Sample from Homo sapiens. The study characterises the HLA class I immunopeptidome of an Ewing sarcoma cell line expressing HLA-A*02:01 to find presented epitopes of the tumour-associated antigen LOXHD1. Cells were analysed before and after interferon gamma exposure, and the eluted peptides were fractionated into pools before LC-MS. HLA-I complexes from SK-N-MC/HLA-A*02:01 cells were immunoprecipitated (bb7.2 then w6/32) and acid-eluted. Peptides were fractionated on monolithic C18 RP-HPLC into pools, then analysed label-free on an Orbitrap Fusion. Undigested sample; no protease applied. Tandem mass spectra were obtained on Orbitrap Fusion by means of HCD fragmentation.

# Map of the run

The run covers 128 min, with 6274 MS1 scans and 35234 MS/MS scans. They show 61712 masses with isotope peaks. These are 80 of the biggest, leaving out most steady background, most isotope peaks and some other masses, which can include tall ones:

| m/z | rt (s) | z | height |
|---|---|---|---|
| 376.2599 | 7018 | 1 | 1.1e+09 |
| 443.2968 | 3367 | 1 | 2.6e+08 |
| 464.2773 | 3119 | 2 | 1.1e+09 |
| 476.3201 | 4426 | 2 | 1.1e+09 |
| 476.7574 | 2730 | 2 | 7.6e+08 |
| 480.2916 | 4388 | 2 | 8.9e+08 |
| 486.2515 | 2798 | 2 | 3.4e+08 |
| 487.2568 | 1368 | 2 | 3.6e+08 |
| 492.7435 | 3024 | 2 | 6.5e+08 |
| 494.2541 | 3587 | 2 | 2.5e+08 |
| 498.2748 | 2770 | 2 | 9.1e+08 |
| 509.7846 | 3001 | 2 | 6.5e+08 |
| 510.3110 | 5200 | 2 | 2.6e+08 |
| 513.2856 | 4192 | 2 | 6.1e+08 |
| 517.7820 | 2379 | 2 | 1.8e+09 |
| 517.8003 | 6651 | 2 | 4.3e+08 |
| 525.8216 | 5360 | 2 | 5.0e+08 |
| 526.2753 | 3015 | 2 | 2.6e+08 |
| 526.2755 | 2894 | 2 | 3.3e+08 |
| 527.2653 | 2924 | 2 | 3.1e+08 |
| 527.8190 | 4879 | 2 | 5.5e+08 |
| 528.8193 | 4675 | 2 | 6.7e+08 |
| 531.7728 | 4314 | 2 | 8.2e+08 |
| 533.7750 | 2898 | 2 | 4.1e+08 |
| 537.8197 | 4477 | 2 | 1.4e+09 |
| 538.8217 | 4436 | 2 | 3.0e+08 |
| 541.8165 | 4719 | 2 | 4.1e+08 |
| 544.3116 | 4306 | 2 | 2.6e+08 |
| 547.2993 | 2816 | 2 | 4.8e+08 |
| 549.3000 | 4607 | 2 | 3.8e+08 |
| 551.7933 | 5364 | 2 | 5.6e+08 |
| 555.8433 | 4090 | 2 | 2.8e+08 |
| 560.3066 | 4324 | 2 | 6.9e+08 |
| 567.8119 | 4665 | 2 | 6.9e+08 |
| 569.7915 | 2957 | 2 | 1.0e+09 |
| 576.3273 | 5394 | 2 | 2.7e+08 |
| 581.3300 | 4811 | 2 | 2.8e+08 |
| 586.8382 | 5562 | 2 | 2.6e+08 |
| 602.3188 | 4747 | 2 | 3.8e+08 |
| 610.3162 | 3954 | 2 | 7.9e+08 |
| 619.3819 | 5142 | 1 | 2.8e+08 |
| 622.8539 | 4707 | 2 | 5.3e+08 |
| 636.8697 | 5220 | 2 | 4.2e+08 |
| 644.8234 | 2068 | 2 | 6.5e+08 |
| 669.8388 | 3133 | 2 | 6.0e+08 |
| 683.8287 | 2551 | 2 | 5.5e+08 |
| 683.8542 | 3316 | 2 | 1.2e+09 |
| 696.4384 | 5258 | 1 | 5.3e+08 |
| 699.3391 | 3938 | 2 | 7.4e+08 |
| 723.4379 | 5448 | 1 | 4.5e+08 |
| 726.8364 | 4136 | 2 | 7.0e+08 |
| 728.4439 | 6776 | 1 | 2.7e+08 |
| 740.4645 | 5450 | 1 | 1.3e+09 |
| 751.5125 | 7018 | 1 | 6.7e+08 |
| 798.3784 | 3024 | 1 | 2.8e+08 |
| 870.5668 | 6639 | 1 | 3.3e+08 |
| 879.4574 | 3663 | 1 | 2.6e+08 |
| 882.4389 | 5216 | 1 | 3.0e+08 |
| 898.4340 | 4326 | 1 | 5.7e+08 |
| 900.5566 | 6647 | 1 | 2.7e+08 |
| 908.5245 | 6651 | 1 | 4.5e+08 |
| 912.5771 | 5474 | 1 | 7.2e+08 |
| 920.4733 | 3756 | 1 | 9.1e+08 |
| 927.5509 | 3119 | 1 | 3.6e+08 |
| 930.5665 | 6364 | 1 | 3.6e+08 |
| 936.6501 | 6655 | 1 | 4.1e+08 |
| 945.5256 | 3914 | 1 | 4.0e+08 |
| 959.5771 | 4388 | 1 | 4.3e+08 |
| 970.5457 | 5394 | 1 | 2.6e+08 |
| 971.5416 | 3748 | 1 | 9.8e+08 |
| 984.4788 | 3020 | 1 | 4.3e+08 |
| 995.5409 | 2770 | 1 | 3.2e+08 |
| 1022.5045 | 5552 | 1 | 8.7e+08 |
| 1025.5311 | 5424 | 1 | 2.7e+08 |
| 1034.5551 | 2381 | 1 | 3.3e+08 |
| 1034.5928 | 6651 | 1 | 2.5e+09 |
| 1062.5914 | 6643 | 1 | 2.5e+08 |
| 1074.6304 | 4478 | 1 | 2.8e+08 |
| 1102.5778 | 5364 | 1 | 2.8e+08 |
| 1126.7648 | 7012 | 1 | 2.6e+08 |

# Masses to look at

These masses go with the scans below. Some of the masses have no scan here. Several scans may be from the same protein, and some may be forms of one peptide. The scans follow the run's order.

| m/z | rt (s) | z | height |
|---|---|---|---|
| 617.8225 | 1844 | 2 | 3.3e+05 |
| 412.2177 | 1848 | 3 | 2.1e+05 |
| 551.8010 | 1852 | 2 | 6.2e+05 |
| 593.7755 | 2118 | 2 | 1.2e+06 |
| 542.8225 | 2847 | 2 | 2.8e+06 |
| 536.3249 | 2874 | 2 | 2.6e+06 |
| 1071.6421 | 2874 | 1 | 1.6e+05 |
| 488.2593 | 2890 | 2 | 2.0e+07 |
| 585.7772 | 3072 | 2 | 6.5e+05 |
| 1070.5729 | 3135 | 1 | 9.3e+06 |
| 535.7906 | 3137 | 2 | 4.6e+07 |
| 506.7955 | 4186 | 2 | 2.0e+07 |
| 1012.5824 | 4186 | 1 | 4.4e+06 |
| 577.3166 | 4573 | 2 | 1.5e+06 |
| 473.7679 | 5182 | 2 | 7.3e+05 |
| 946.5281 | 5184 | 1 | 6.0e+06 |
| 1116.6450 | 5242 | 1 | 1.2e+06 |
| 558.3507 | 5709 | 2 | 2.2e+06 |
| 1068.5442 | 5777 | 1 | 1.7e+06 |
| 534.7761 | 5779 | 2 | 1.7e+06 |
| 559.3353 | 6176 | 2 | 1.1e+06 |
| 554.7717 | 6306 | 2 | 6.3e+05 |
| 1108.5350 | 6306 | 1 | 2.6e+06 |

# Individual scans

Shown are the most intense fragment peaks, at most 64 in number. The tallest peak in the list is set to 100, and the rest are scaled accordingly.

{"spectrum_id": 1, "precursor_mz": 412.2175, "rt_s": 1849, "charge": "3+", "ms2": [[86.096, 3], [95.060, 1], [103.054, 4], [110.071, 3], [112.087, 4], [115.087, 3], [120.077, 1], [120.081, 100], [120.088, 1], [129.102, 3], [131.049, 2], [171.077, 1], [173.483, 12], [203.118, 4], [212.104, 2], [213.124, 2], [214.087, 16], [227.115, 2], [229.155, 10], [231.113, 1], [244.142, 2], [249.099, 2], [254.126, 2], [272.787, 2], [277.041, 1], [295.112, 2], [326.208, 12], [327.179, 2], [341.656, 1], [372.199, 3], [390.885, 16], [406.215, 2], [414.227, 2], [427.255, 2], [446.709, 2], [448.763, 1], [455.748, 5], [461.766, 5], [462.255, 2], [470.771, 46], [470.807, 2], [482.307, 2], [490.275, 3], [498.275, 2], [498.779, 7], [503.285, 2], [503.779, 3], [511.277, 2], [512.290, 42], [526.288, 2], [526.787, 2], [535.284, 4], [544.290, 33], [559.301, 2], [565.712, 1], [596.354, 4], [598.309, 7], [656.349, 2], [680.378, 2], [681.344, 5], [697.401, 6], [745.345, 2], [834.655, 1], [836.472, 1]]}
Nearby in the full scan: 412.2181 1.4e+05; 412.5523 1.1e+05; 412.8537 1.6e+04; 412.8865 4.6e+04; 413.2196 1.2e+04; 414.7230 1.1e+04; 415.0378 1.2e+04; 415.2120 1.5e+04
Assigned peaks: 120.08 (imm F), 470.77 (y8^2), 512.29 (y9-CH4SO^2), 544.29 (y9^2), 390.89 (p-CH4SO^3), 326.21 (y3), 229.16 (y2), 697.40 (y6), 461.77 (y8-H2O^2), 535.28 (y9-H2O^2), 112.09 (imm R-NH3), 596.35 (y5), 86.10 (imm L/I), 372.20 (int. RTN), 427.26 (y7^2), 482.31 (y4), 406.22 (p-H2O^3), 295.11 (b2), 244.14 (int. SR), 680.38 (y6-NH3), 446.71 (b7-NH3^2), 462.26 (y8-NH3^2), 836.47 (y7-NH3), 231.11 (b2-CH4SO)
Call: FM(ox)SRTNRPPL (very strong)
Source protein: Large ribosomal subunit protein eL18 (RPL18, Q07020)

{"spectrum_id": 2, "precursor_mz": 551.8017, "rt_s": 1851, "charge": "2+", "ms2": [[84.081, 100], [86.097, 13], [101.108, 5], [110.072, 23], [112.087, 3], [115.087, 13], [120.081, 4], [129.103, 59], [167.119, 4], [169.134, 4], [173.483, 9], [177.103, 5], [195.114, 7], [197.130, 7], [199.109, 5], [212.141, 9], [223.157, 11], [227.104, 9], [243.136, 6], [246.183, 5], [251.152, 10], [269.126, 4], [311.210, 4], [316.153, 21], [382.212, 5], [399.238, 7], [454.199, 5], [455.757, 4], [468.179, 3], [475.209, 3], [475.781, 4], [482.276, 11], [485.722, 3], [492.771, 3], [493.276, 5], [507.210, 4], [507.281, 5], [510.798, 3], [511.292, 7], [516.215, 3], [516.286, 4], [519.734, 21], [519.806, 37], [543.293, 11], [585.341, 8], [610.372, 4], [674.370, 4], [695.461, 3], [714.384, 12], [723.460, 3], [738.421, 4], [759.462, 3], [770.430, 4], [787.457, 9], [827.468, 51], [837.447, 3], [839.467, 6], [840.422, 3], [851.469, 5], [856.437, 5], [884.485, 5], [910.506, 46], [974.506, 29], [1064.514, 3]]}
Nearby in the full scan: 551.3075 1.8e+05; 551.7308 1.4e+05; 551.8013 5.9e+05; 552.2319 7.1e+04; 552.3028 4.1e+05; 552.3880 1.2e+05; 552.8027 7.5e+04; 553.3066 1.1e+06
Assigned peaks: 84.08 (imm K-NH3), 827.47 (y7), 910.51 (y8-CH4SO), 519.81 (p-CH4SO^2), 974.51 (y8), 316.15 (y3), 86.10 (imm L/I), 714.38 (y6), 543.29 (p-NH3^2), 787.46 (b6), 212.14 (b2-CH4SO), 585.34 (y5), 399.24 (int. LER), 507.28 (b8^2), 101.11 (a1), 610.37 (b5-CH4SO), 770.43 (b6-NH3), 674.37 (b5), 723.46 (b6-CH4SO), 112.09 (imm R-NH3), 759.46 (a6)
Call: KM(ox)LERIPEA (very strong)
Source protein: Ninein (NIN, Q8N4C6)

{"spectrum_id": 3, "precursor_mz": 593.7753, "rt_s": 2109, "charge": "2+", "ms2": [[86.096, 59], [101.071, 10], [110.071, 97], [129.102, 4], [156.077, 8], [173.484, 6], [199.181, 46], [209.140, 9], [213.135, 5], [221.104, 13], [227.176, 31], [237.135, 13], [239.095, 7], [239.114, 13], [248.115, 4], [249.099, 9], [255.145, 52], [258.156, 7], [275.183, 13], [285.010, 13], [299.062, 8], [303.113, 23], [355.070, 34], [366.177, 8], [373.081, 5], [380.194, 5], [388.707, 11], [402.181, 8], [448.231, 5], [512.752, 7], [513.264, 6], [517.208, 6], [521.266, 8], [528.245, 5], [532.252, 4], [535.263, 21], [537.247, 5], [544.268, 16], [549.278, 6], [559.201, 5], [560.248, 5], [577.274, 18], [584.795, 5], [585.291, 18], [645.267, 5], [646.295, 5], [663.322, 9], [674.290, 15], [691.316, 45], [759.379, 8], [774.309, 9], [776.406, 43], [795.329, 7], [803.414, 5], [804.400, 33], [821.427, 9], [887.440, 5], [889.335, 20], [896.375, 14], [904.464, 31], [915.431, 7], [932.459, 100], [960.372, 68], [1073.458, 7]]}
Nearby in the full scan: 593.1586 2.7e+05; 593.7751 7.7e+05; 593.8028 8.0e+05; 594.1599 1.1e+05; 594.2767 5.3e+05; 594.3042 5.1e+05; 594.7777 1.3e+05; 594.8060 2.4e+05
Assigned peaks: 110.07 (imm H), 960.37 (y8), 86.10 (imm L/I), 199.18 (a2), 227.18 (b2), 303.11 (y2), 889.34 (y7), 896.38 (y8-CH4SO), 239.11 (y2-CH4SO), 101.07 (imm Q), 774.31 (y6), 402.18 (y3), 1073.46 (y9), 517.21 (y4), 645.27 (y5)
Call: ILADEQDVHM(ox) (very strong)
Source protein: Mitotic spindle assembly checkpoint protein MAD2B (MAD2L2, Q9UI95)

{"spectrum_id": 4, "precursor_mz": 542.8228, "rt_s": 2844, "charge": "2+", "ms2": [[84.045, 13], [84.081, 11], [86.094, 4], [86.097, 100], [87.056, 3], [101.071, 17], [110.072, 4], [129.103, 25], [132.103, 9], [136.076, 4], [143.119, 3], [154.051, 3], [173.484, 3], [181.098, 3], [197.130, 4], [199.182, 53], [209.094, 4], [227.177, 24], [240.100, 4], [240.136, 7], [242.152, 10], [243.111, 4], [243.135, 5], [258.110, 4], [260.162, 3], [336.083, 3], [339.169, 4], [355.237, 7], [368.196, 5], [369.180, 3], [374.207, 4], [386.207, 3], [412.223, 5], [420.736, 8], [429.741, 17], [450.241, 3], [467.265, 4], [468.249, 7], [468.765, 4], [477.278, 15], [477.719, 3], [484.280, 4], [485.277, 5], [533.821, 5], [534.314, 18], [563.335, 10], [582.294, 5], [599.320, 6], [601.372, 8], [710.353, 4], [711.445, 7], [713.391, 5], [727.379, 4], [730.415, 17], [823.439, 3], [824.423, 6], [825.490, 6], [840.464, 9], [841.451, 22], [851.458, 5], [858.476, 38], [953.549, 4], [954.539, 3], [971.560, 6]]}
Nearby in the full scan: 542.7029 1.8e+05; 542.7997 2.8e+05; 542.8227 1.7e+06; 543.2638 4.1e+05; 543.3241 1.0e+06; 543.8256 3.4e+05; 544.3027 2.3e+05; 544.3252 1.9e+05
Assigned peaks: 86.10 (imm L/I), 199.18 (a2), 858.48 (y7), 227.18 (b2), 841.45 (y7-NH3), 534.31 (p-NH3^2), 101.07 (imm Q), 429.74 (y7^2), 730.42 (y6), 477.28 (b8^2), 84.05 (imm E-H2O), 84.08 (imm K-NH3), 242.15 (y2-H2O), 840.46 (y7-H2O), 132.10 (y1), 420.74 (y7-H2O^2), 601.37 (y5), 355.24 (b3), 711.45 (b6), 971.56 (y8), 825.49 (b7), 485.28 (int. QEKV), 243.14 (y2-NH3), 368.20 (int. QEK-H2O), 713.39 (y6-NH3), 533.82 (p-H2O^2), 468.77 (b8-NH3^2), 374.21 (y3), 240.10 (int. QE-H2O), 484.28 (b4), 243.11 (int. NQ), 953.55 (b8), 258.11 (int. QE), 386.21 (int. QEK), 260.16 (y2), 954.54 (y8-NH3), 87.06 (imm N)
Call: LLQEKVNQL (very strong)
Source protein: Ninein (NIN, Q8N4C6)

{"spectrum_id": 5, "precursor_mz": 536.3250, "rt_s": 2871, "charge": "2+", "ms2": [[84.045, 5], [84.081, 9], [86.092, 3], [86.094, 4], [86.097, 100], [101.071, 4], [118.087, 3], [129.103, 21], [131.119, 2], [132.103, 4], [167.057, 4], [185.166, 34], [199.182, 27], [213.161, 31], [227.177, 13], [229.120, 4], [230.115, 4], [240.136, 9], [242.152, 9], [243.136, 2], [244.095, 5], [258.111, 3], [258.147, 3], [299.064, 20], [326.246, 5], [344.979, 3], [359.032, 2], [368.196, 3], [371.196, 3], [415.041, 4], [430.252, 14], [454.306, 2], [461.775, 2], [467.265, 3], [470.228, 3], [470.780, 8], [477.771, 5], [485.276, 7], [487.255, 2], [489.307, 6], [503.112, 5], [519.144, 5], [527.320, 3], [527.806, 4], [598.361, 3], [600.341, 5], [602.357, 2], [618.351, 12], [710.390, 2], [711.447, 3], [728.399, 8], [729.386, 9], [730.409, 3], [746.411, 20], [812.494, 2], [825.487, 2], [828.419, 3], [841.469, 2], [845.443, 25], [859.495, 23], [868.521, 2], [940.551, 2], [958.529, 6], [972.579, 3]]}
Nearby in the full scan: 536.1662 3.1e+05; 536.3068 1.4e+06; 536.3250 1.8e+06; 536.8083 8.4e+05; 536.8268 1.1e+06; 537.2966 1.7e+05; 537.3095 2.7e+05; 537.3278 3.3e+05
Assigned peaks: 86.10 (imm L/I), 185.17 (a2), 213.16 (b2), 859.50 (y7), 746.41 (y6), 430.25 (y7^2), 618.35 (y5), 84.08 (imm K-NH3), 729.39 (y6-NH3), 240.14 (int. EK-H2O), 242.15 (y2-H2O), 728.40 (y6-H2O), 470.78 (b8^2), 489.31 (y4), 326.25 (b3), 84.05 (imm E-H2O), 600.34 (y5-H2O), 101.07 (imm Q), 132.10 (y1), 230.12 (int. TQ), 711.45 (b6), 527.32 (p-H2O^2), 258.11 (int. QE), 972.58 (y8), 371.20 (int. IQE), 258.15 (int. EK), 487.26 (int. QEKT), 454.31 (b4), 940.55 (b8), 812.49 (b7), 243.14 (y2-NH3), 461.78 (b8-H2O^2)
Call: VLIQEKTQL (very strong)
Source protein: Isoleucine--tRNA ligase, cytoplasmic (IARS1, P41252)
Probably co-isolated: ILDQKINEV (2+, m/z 536.31): 118.09 (y1), 227.18 (b2), 598.36 (b5), 602.36 (y5), 825.49 (b7), 845.44 (y7), 958.53 (y8)

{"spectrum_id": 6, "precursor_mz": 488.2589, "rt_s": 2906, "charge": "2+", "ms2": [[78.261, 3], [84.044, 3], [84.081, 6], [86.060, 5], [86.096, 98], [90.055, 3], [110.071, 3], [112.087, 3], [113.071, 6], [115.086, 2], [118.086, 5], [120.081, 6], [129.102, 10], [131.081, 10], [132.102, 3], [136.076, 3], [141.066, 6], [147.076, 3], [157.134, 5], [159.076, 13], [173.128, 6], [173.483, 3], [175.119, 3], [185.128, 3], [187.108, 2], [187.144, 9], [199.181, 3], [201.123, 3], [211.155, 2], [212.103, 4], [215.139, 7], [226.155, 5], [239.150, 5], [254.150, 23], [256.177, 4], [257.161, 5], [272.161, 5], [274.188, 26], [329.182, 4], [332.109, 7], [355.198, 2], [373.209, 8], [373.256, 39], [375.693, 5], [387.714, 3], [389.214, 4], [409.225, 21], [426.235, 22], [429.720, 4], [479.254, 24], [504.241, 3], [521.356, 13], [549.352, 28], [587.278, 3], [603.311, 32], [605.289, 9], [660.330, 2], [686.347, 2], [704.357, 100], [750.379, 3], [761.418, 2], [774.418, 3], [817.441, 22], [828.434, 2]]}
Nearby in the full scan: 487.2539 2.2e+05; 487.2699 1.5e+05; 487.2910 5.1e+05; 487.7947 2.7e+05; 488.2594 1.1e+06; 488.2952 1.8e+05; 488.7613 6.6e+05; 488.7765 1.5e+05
Assigned peaks: 704.36 (y6), 86.10 (imm L/I), 373.26 (y3), 603.31 (y5), 274.19 (y2), 479.25 (p-H2O^2), 254.15 (b3-H2O), 817.44 (y7), 409.23 (y7^2), 159.08 (b2), 131.08 (a2), 187.14 (int. TI-CO), 373.21 (b4), 215.14 (int. TI), 332.11 (int. TDD), 141.07 (b2-H2O), 118.09 (y1), 272.16 (b3), 257.16 (y2-NH3), 256.18 (y2-H2O), 429.72 (b8^2), 112.09 (imm R-NH3), 355.20 (b4-H2O), 686.35 (y6-H2O)
Call: GTITDDVRV (very strong)
Source protein: Large ribosomal subunit protein eL18 (RPL18, Q07020)

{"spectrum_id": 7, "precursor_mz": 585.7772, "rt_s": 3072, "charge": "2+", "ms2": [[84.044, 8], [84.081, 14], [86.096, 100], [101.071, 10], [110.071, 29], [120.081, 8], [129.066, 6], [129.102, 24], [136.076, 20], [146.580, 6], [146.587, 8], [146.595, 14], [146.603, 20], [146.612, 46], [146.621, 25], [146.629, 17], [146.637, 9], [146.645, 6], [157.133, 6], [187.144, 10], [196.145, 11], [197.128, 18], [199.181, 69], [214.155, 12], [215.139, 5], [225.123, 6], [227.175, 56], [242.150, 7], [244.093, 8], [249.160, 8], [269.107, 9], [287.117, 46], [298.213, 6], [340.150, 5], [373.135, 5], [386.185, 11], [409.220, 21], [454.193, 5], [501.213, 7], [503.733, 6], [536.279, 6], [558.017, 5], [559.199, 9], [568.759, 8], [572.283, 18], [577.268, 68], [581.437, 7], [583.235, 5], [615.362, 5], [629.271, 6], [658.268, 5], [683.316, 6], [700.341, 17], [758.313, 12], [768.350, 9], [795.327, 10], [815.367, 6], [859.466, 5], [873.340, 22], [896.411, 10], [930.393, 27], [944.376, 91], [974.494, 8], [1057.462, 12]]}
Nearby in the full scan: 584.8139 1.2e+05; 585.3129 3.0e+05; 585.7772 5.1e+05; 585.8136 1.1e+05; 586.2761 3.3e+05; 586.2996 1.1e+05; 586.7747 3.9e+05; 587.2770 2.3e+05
Relative to scan 3, this peptide measures about 16.00 Da lighter. Shared peaks include that scan's b2. Moved by the same mass: that scan's y2 to 287.12, y3 to 386.19, y4 to 501.21, y5 to 629.27, y6 to 758.31.
Assigned peaks: 86.10 (imm L/I), 944.38 (y8), 199.18 (a2), 577.27 (p-NH3^2), 227.18 (b2), 287.12 (y2), 110.07 (imm H), 873.34 (y7), 1057.46 (y9), 758.31 (y6), 386.19 (y3), 101.07 (imm Q), 269.11 (y2-H2O), 84.04 (imm E-H2O), 244.09 (int. QD), 501.21 (y4), 298.21 (b3), 629.27 (y5), 373.14 (int. DEQ)
Call: ILADEQDVHM (very strong)
Source protein: Mitotic spindle assembly checkpoint protein MAD2B (MAD2L2, Q9UI95)
Probably co-isolated: QLDDQYSRF (2+, m/z 586.27): 242.15 (b2), 409.22 (y3), 572.28 (y4), 700.34 (y5), 815.37 (y6), 930.39 (y7)

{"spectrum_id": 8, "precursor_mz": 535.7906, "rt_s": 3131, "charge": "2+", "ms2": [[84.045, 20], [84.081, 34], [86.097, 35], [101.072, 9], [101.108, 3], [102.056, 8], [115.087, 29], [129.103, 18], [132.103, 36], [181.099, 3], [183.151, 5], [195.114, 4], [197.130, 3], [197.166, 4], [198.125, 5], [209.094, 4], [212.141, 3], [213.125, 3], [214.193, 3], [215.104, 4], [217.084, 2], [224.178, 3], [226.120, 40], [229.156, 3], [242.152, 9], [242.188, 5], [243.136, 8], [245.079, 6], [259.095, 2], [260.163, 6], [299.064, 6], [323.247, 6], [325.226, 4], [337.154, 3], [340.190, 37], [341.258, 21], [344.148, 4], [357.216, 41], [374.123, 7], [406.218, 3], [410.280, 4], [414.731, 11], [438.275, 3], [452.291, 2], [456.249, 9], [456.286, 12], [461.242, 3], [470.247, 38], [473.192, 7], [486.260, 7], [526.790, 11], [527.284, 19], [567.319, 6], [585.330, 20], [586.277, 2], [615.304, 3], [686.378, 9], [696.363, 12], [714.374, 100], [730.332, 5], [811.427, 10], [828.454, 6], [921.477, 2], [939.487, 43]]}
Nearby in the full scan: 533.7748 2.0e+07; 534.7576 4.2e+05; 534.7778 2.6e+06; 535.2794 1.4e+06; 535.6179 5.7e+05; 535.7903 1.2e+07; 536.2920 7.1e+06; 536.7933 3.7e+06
Assigned peaks: 714.37 (b6), 939.49 (b8), 357.22 (y3), 226.12 (int. PQ), 470.25 (b8^2), 340.19 (y3-NH3), 132.10 (y1), 86.10 (imm L/I), 84.08 (imm K-NH3), 341.26 (b3), 585.33 (b5), 84.05 (imm E-H2O), 527.28 (p-NH3^2), 696.36 (b6-H2O), 456.29 (b4), 526.79 (p-H2O^2), 811.43 (b7), 686.38 (a6), 242.15 (y2-H2O), 101.07 (imm Q), 243.14 (y2-NH3), 102.06 (imm E), 473.19 (int. VDEE), 374.12 (int. DEE), 486.26 (y4), 323.25 (b3-H2O), 260.16 (y2), 567.32 (b5-H2O), 245.08 (int. DE), 730.33 (y6), 242.19 (b2), 198.13 (int. PQ-CO), 215.10 (int. VD), 344.15 (int. VDE), 214.19 (a2), 615.30 (y5), 224.18 (b2-H2O), 438.28 (b4-H2O), 461.24 (b8-H2O^2), 101.11 (a1), 406.22 (b7^2), 259.10 (int. EE), 921.48 (b8-H2O), 217.08 (int. DE-CO)
Call: KLVDEEPQL (very strong)
Source protein: ATP-binding cassette sub-family F member 2 (ABCF2, Q9UG63)

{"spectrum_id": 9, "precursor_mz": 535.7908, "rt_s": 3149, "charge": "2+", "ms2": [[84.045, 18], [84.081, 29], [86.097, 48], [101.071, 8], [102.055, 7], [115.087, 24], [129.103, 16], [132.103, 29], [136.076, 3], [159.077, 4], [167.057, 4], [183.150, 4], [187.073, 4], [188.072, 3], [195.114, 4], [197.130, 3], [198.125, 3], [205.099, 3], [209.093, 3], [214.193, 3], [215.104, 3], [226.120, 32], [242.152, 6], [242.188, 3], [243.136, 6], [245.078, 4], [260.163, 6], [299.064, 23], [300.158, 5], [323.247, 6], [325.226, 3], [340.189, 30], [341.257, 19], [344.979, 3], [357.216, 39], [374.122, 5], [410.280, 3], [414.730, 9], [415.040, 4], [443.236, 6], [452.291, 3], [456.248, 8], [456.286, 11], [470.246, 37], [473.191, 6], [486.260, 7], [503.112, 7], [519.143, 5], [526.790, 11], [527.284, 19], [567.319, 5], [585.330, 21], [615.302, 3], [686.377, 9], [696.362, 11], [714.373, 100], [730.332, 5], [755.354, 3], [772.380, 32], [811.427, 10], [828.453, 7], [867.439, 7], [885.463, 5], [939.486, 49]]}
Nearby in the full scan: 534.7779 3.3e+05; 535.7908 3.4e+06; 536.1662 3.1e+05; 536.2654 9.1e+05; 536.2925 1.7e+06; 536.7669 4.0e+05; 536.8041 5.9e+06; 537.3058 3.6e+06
Same precursor as scan 8 and at about the same time. Shared peaks include that scan's b8, b8^2, y1, y2, y3, y4, y5 and y6.
Assigned peaks: 714.37 (b6), 939.49 (b8), 86.10 (imm L/I), 357.22 (y3), 470.25 (b8^2), 226.12 (int. PQ), 340.19 (y3-NH3), 132.10 (y1), 84.08 (imm K-NH3), 585.33 (b5), 341.26 (b3), 527.28 (p-NH3^2), 84.05 (imm E-H2O), 696.36 (b6-H2O), 456.29 (b4), 526.79 (p-H2O^2), 811.43 (b7), 686.38 (a6), 101.07 (imm Q), 486.26 (y4), 102.06 (imm E), 473.19 (int. VDEE), 323.25 (b3-H2O), 243.14 (y2-NH3), 242.15 (y2-H2O), 260.16 (y2), 730.33 (y6), 374.12 (int. DEE), 567.32 (b5-H2O), 245.08 (int. DE), 215.10 (int. VD), 198.13 (int. PQ-CO), 615.30 (y5), 242.19 (b2), 214.19 (a2)
Call: KLVDEEPQL (very strong)
Source protein: ATP-binding cassette sub-family F member 2 (ABCF2, Q9UG63)

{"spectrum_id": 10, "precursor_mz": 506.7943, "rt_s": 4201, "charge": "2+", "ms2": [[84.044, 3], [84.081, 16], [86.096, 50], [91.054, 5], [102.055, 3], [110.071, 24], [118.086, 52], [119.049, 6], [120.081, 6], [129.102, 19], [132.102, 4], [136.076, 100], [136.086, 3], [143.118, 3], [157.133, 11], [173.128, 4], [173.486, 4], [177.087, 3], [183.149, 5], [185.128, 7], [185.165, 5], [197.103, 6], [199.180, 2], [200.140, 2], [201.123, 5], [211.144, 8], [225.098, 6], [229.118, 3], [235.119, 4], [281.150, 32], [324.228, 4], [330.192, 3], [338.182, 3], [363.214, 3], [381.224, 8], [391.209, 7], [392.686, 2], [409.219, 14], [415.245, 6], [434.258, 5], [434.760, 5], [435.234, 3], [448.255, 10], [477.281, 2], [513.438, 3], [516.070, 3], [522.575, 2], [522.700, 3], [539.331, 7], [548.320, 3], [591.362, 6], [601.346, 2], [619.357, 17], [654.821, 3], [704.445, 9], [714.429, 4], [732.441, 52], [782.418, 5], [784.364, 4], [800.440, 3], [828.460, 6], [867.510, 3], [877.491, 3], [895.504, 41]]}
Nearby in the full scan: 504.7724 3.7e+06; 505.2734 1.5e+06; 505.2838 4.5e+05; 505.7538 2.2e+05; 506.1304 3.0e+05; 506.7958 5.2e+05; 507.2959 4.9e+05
Assigned peaks: 136.08 (imm Y), 118.09 (y1), 732.44 (b7), 86.10 (imm L/I), 895.50 (b8), 281.15 (y2), 110.07 (imm H), 619.36 (b6), 409.22 (b4), 157.13 (a2), 448.26 (b8^2), 704.45 (a7), 211.14 (int. PL), 381.22 (a4), 185.13 (b2), 391.21 (b4-H2O), 591.36 (a6), 197.10 (int. SH-CO), 828.46 (y7), 225.10 (int. SH), 201.12 (int. LS), 183.15 (int. PL-CO), 173.13 (int. LS-CO), 714.43 (b7-H2O), 324.23 (int. PLL), 235.12 (int. HP), 867.51 (a8), 435.23 (int. LSHP), 338.18 (int. LSH), 877.49 (b8-H2O), 601.35 (b6-H2O)
Call: ALSHPLLYV (strong)
Source protein: Mitochondrial carrier homolog 1 (MTCH1, Q9NZJ7)

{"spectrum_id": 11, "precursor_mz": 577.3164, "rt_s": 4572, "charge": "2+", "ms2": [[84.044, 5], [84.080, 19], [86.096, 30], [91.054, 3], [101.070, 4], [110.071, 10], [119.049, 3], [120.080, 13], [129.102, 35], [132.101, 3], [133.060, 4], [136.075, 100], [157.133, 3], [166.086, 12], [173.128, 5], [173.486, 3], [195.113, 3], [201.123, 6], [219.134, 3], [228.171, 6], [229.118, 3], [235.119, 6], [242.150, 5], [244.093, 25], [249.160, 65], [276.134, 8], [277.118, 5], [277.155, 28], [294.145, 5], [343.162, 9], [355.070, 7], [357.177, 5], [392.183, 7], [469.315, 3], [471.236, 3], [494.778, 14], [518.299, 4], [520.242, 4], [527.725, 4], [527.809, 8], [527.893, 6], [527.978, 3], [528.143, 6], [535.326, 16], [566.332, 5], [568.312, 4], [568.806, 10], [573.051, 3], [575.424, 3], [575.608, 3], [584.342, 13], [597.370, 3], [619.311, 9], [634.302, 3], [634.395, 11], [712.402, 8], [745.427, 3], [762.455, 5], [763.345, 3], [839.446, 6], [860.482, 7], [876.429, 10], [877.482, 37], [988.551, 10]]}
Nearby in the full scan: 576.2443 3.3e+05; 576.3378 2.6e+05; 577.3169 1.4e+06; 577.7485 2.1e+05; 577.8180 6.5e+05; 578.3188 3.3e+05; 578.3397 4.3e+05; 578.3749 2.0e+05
Assigned peaks: 136.08 (imm Y), 249.16 (a2), 877.48 (y7), 86.10 (imm L/I), 277.16 (b2), 244.09 (int. DQ), 84.08 (imm K-NH3), 535.33 (y4), 494.78 (b8^2), 120.08 (imm F), 166.09 (y1), 634.40 (y5), 988.55 (b8), 568.81 (p-NH3^2), 343.16 (int. DQV), 619.31 (b5), 276.13 (y2-H2O), 392.18 (b3), 201.12 (int. LD-CO), 228.17 (int. VK), 762.46 (y6), 294.15 (y2), 84.04 (imm Q-NH3), 277.12 (y2-NH3), 242.15 (int. LQ), 357.18 (int. LDQ), 520.24 (b4), 101.07 (imm Q), 518.30 (y4-NH3), 568.31 (p-H2O^2), 469.32 (int. QVKL), 745.43 (y6-NH3), 229.12 (int. LD)
Call: YLDQVKLQF (very strong)
Source protein: Paired amphipathic helix protein Sin3a (SIN3A, Q96ST3)

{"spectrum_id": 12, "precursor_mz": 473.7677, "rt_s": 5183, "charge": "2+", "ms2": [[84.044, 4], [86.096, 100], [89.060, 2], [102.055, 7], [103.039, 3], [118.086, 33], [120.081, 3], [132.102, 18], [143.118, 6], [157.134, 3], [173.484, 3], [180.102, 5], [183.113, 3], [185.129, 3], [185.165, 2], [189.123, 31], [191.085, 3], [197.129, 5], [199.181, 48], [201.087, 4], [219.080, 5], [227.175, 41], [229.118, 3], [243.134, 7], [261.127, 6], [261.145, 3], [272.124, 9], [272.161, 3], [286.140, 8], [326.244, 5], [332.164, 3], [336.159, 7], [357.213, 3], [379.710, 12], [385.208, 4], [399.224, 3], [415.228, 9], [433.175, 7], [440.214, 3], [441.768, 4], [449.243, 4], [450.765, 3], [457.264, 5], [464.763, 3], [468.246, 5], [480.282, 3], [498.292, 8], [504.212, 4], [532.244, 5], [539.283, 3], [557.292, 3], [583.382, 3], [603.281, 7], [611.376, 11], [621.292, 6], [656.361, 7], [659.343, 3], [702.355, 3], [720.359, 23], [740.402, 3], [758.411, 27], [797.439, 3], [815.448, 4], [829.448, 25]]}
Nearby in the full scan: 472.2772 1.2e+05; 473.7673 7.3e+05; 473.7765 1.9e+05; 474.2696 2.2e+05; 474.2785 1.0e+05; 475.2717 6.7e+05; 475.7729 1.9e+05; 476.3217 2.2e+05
Assigned peaks: 86.10 (imm L/I), 199.18 (a2), 227.18 (b2), 118.09 (y1), 189.12 (y2), 758.41 (b7), 829.45 (b8), 720.36 (y7), 611.38 (b6), 272.12 (int. VGD), 498.29 (b5), 286.14 (int. GDL), 336.16 (y3), 656.36 (y7-CH4SO), 603.28 (y6-H2O), 433.18 (int. GDLM(ox)), 261.13 (int. LM(ox)), 621.29 (y6), 326.24 (b3), 219.08 (int. M(ox)A), 449.24 (y4), 441.77 (p-CH4SO^2), 385.21 (int. LVGD), 480.28 (b5-H2O), 702.36 (y7-H2O), 464.76 (p-H2O^2), 191.09 (int. M(ox)A-CO), 740.40 (b7-H2O), 557.29 (y6-CH4SO), 583.38 (a6), 229.12 (int. DL), 272.16 (y3-CH4SO), 332.16 (int. LM(ox)A)
Call: LLVGDLM(ox)AV (very strong)
Source protein: Mitochondrial carrier homolog 1 (MTCH1, Q9NZJ7)

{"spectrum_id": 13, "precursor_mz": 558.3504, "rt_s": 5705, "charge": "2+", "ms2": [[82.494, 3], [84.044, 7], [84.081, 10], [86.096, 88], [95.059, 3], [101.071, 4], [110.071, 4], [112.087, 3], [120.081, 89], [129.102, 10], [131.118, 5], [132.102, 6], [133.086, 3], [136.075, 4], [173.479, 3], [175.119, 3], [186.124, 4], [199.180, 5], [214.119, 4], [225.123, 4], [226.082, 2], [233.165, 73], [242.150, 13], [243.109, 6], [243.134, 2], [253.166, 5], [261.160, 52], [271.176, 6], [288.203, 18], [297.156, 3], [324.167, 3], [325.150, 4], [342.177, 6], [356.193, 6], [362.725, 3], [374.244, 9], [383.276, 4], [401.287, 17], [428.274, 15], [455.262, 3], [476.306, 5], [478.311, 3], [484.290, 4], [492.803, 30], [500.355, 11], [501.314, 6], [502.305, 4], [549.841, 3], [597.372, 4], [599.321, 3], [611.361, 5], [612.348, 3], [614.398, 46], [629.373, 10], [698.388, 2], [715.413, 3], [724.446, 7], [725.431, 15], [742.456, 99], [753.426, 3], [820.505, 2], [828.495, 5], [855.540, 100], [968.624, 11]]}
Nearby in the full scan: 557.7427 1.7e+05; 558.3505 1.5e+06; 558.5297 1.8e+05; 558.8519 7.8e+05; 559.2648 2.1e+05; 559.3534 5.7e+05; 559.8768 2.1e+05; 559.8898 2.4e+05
Assigned peaks: 855.54 (y7), 742.46 (y6), 120.08 (imm F), 86.10 (imm L/I), 233.17 (a2), 261.16 (b2), 614.40 (y5), 492.80 (b8^2), 288.20 (y2), 401.29 (y3), 725.43 (y6-NH3), 428.27 (y7^2), 242.15 (int. IQ), 968.62 (y8), 500.36 (y4), 374.24 (b3), 84.04 (imm Q-NH3), 132.10 (y1), 243.11 (int. QN), 356.19 (int. IQN), 271.18 (y2-NH3), 342.18 (int. QNV), 828.50 (b7), 476.31 (y8-NH3^2), 214.12 (int. NV), 484.29 (b4-H2O), 186.12 (int. NV-CO), 101.07 (imm Q), 502.31 (b4), 597.37 (y5-NH3), 383.28 (y3-H2O), 715.41 (b6), 549.84 (p-NH3^2), 455.26 (int. IQNV), 112.09 (imm R-NH3), 599.32 (b5-NH3), 698.39 (b6-NH3)
Call: FLIQNVLRL (very strong)
Source protein: Isoleucine--tRNA ligase, cytoplasmic (IARS1, P41252)

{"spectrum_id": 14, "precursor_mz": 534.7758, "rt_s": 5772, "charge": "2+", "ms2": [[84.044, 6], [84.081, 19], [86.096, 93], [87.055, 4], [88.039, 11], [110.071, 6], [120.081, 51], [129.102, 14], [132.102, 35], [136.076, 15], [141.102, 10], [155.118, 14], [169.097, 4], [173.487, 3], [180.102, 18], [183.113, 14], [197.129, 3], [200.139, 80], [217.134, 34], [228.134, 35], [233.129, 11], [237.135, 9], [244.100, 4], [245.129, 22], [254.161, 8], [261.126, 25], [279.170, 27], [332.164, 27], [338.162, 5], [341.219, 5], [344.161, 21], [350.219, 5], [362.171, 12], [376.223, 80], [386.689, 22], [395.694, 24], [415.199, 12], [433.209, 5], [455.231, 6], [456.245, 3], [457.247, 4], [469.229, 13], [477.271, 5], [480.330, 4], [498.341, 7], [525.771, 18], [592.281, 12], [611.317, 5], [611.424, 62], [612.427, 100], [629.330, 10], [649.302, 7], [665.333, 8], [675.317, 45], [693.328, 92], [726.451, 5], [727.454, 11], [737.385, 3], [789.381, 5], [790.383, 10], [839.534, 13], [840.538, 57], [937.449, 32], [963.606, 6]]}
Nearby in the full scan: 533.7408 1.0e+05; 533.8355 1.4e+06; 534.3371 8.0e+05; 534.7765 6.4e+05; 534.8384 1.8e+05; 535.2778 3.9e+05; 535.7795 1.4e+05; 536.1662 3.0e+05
Assigned peaks: 86.10 (imm L/I), 693.33 (b6), 376.22 (y3), 120.08 (imm F), 675.32 (b6-H2O), 132.10 (y1), 217.13 (int. PF-CO), 937.45 (b8), 279.17 (y2), 332.16 (b3), 261.13 (b2), 245.13 (int. PF), 344.16 (int. PYT-H2O), 525.77 (p-H2O^2), 136.08 (imm Y), 592.28 (b5), 362.17 (int. PYT), 233.13 (a2), 141.10 (int. AP-CO), 790.38 (b7), 629.33 (b6-CH4SO), 665.33 (a6), 477.27 (y4), 433.21 (int. APYT), 169.10 (int. AP), 197.13 (b2-CH4SO), 737.39 (y6)
Call: LM(ox)APYTPFL (very strong)
Source protein: Isoleucine--tRNA ligase, cytoplasmic (IARS1, P41252)

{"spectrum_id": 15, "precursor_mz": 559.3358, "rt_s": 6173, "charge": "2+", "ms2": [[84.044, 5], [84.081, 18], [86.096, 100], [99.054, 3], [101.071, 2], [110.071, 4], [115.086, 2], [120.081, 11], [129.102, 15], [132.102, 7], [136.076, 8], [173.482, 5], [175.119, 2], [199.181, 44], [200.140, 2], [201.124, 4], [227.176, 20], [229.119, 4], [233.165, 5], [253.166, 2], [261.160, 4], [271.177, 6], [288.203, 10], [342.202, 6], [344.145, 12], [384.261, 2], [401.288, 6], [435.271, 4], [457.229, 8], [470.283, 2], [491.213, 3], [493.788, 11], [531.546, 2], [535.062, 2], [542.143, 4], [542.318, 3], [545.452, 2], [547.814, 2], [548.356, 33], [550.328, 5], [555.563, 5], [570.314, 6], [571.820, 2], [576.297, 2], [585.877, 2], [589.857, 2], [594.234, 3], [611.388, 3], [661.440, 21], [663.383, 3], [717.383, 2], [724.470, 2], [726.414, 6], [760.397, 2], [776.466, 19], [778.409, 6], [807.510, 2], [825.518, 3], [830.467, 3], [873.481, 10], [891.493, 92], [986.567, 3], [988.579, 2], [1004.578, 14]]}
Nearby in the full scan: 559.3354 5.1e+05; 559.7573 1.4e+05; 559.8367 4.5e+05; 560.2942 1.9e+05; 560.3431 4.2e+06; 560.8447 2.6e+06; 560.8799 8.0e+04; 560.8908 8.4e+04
Assigned peaks: 86.10 (imm L/I), 891.49 (y7), 199.18 (a2), 548.36 (y4), 661.44 (y5), 227.18 (b2), 776.47 (y6), 1004.58 (y8), 344.15 (int. LDD), 120.08 (imm F), 493.79 (b8^2), 288.20 (y2), 873.48 (y7-H2O), 457.23 (b4), 132.10 (y1), 401.29 (y3), 570.31 (b5), 342.20 (b3), 271.18 (y2-NH3), 233.17 (int. IF-CO), 550.33 (p-H2O^2), 201.12 (int. LD-CO), 261.16 (int. IF), 229.12 (int. LD), 986.57 (b8), 830.47 (b7), 491.21 (int. DDIF), 542.32 (a5), 717.38 (b6), 384.26 (y3-NH3)
Call: LLDDIFIRL (very strong)
Source protein: X-ray radiation resistance-associated protein 1 (XRRA1, Q6P2D8)

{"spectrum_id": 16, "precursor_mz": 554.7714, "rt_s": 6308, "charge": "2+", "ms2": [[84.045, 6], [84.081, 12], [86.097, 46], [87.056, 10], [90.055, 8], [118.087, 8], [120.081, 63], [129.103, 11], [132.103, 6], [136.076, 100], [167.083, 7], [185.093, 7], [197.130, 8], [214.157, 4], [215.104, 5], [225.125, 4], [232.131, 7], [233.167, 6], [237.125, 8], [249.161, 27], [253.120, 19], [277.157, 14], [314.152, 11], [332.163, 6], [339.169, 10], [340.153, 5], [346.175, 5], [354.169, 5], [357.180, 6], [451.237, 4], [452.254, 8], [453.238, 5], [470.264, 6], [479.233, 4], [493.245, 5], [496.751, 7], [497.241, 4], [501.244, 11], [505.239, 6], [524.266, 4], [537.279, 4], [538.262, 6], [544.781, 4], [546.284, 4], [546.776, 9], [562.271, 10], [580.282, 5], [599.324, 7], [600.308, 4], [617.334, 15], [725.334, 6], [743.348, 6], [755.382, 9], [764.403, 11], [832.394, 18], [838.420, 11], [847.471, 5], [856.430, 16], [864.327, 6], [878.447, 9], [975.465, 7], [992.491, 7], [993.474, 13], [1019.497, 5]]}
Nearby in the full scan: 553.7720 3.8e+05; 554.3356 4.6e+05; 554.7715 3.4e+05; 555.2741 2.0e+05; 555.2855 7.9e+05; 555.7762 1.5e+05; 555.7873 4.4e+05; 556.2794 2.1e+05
Assigned peaks: 136.08 (imm Y), 120.08 (imm F), 86.10 (imm L/I), 249.16 (a2), 253.12 (y2), 832.39 (y7), 856.43 (b7), 277.16 (b2), 838.42 (b7-H2O), 314.15 (int. PSF-H2O), 755.38 (b6), 90.06 (y1), 167.08 (int. PS-H2O), 185.09 (int. PS), 332.16 (int. PSF), 743.35 (int. PSFFTY), 354.17 (y3), 1019.50 (b8), 580.28 (int. PSFFT), 479.23 (int. PSFF)
Call: YLPSFFTYA (very strong)
Source protein: Mitochondrial carrier homolog 1 (MTCH1, Q9NZJ7)
Probably co-isolated: QLDLFFNNV (2+, m/z 555.29): 118.09 (y1), 232.13 (y2), 346.18 (y3), 357.18 (b3), 470.26 (b4), 493.25 (y4), 617.33 (b5), 764.40 (b6), 878.45 (b7), 992.49 (b8)

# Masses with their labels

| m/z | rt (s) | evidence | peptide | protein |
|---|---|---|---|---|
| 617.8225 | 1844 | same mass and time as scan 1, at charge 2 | FM(ox)SRTNRPPL | RPL18 |
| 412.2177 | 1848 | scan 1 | FM(ox)SRTNRPPL | RPL18 |
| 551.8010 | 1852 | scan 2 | KM(ox)LERIPEA | NIN |
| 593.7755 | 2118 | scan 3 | ILADEQDVHM(ox) | MAD2L2 |
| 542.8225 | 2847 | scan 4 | LLQEKVNQL | NIN |
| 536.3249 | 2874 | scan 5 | VLIQEKTQL | IARS1 |
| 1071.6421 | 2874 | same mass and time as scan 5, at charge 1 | VLIQEKTQL | IARS1 |
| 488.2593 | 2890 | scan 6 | GTITDDVRV | RPL18 |
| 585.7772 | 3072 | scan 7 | ILADEQDVHM | MAD2L2 |
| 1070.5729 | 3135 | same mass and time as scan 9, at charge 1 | KLVDEEPQL | ABCF2 |
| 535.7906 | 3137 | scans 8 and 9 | KLVDEEPQL | ABCF2 |
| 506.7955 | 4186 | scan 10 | ALSHPLLYV | MTCH1 |
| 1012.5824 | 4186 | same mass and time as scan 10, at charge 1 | ALSHPLLYV | MTCH1 |
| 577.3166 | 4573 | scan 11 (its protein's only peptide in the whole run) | YLDQVKLQF | SIN3A (rests on one peptide) |
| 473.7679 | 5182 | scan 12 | LLVGDLM(ox)AV | MTCH1 |
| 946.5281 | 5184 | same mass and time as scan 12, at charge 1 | LLVGDLM(ox)AV | MTCH1 |
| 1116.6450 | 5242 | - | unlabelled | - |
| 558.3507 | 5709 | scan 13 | FLIQNVLRL | IARS1 |
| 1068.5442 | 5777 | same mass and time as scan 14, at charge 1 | LM(ox)APYTPFL | IARS1 |
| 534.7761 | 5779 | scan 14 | LM(ox)APYTPFL | IARS1 |
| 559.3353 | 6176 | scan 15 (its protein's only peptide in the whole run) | LLDDIFIRL | XRRA1 (rests on one peptide) |
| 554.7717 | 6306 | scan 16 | YLPSFFTYA | MTCH1 |
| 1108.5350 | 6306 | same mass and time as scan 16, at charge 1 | YLPSFFTYA | MTCH1 |

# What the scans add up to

- Scans 1 and 6: 2 peptides of Large ribosomal subunit protein eL18 (RPL18, Q07020). These scans cover residues 52-61 and 84-92 of its 188 residues.
- Scans 2 and 4: 2 peptides of Ninein (NIN, Q8N4C6). These scans cover residues 1236-1244 and 2053-2061 of its 2090 residues.
- Scans 5, 13 and 14: 3 peptides of Isoleucine--tRNA ligase, cytoplasmic (IARS1, P41252). These scans cover residues 662-670, 768-776 and 1052-1060 of its 1262 residues.
- Scans 10, 12 and 16: 3 peptides of Mitochondrial carrier homolog 1 (MTCH1, Q9NZJ7). These scans cover residues 94-102, 128-136 and 329-337 of its 389 residues.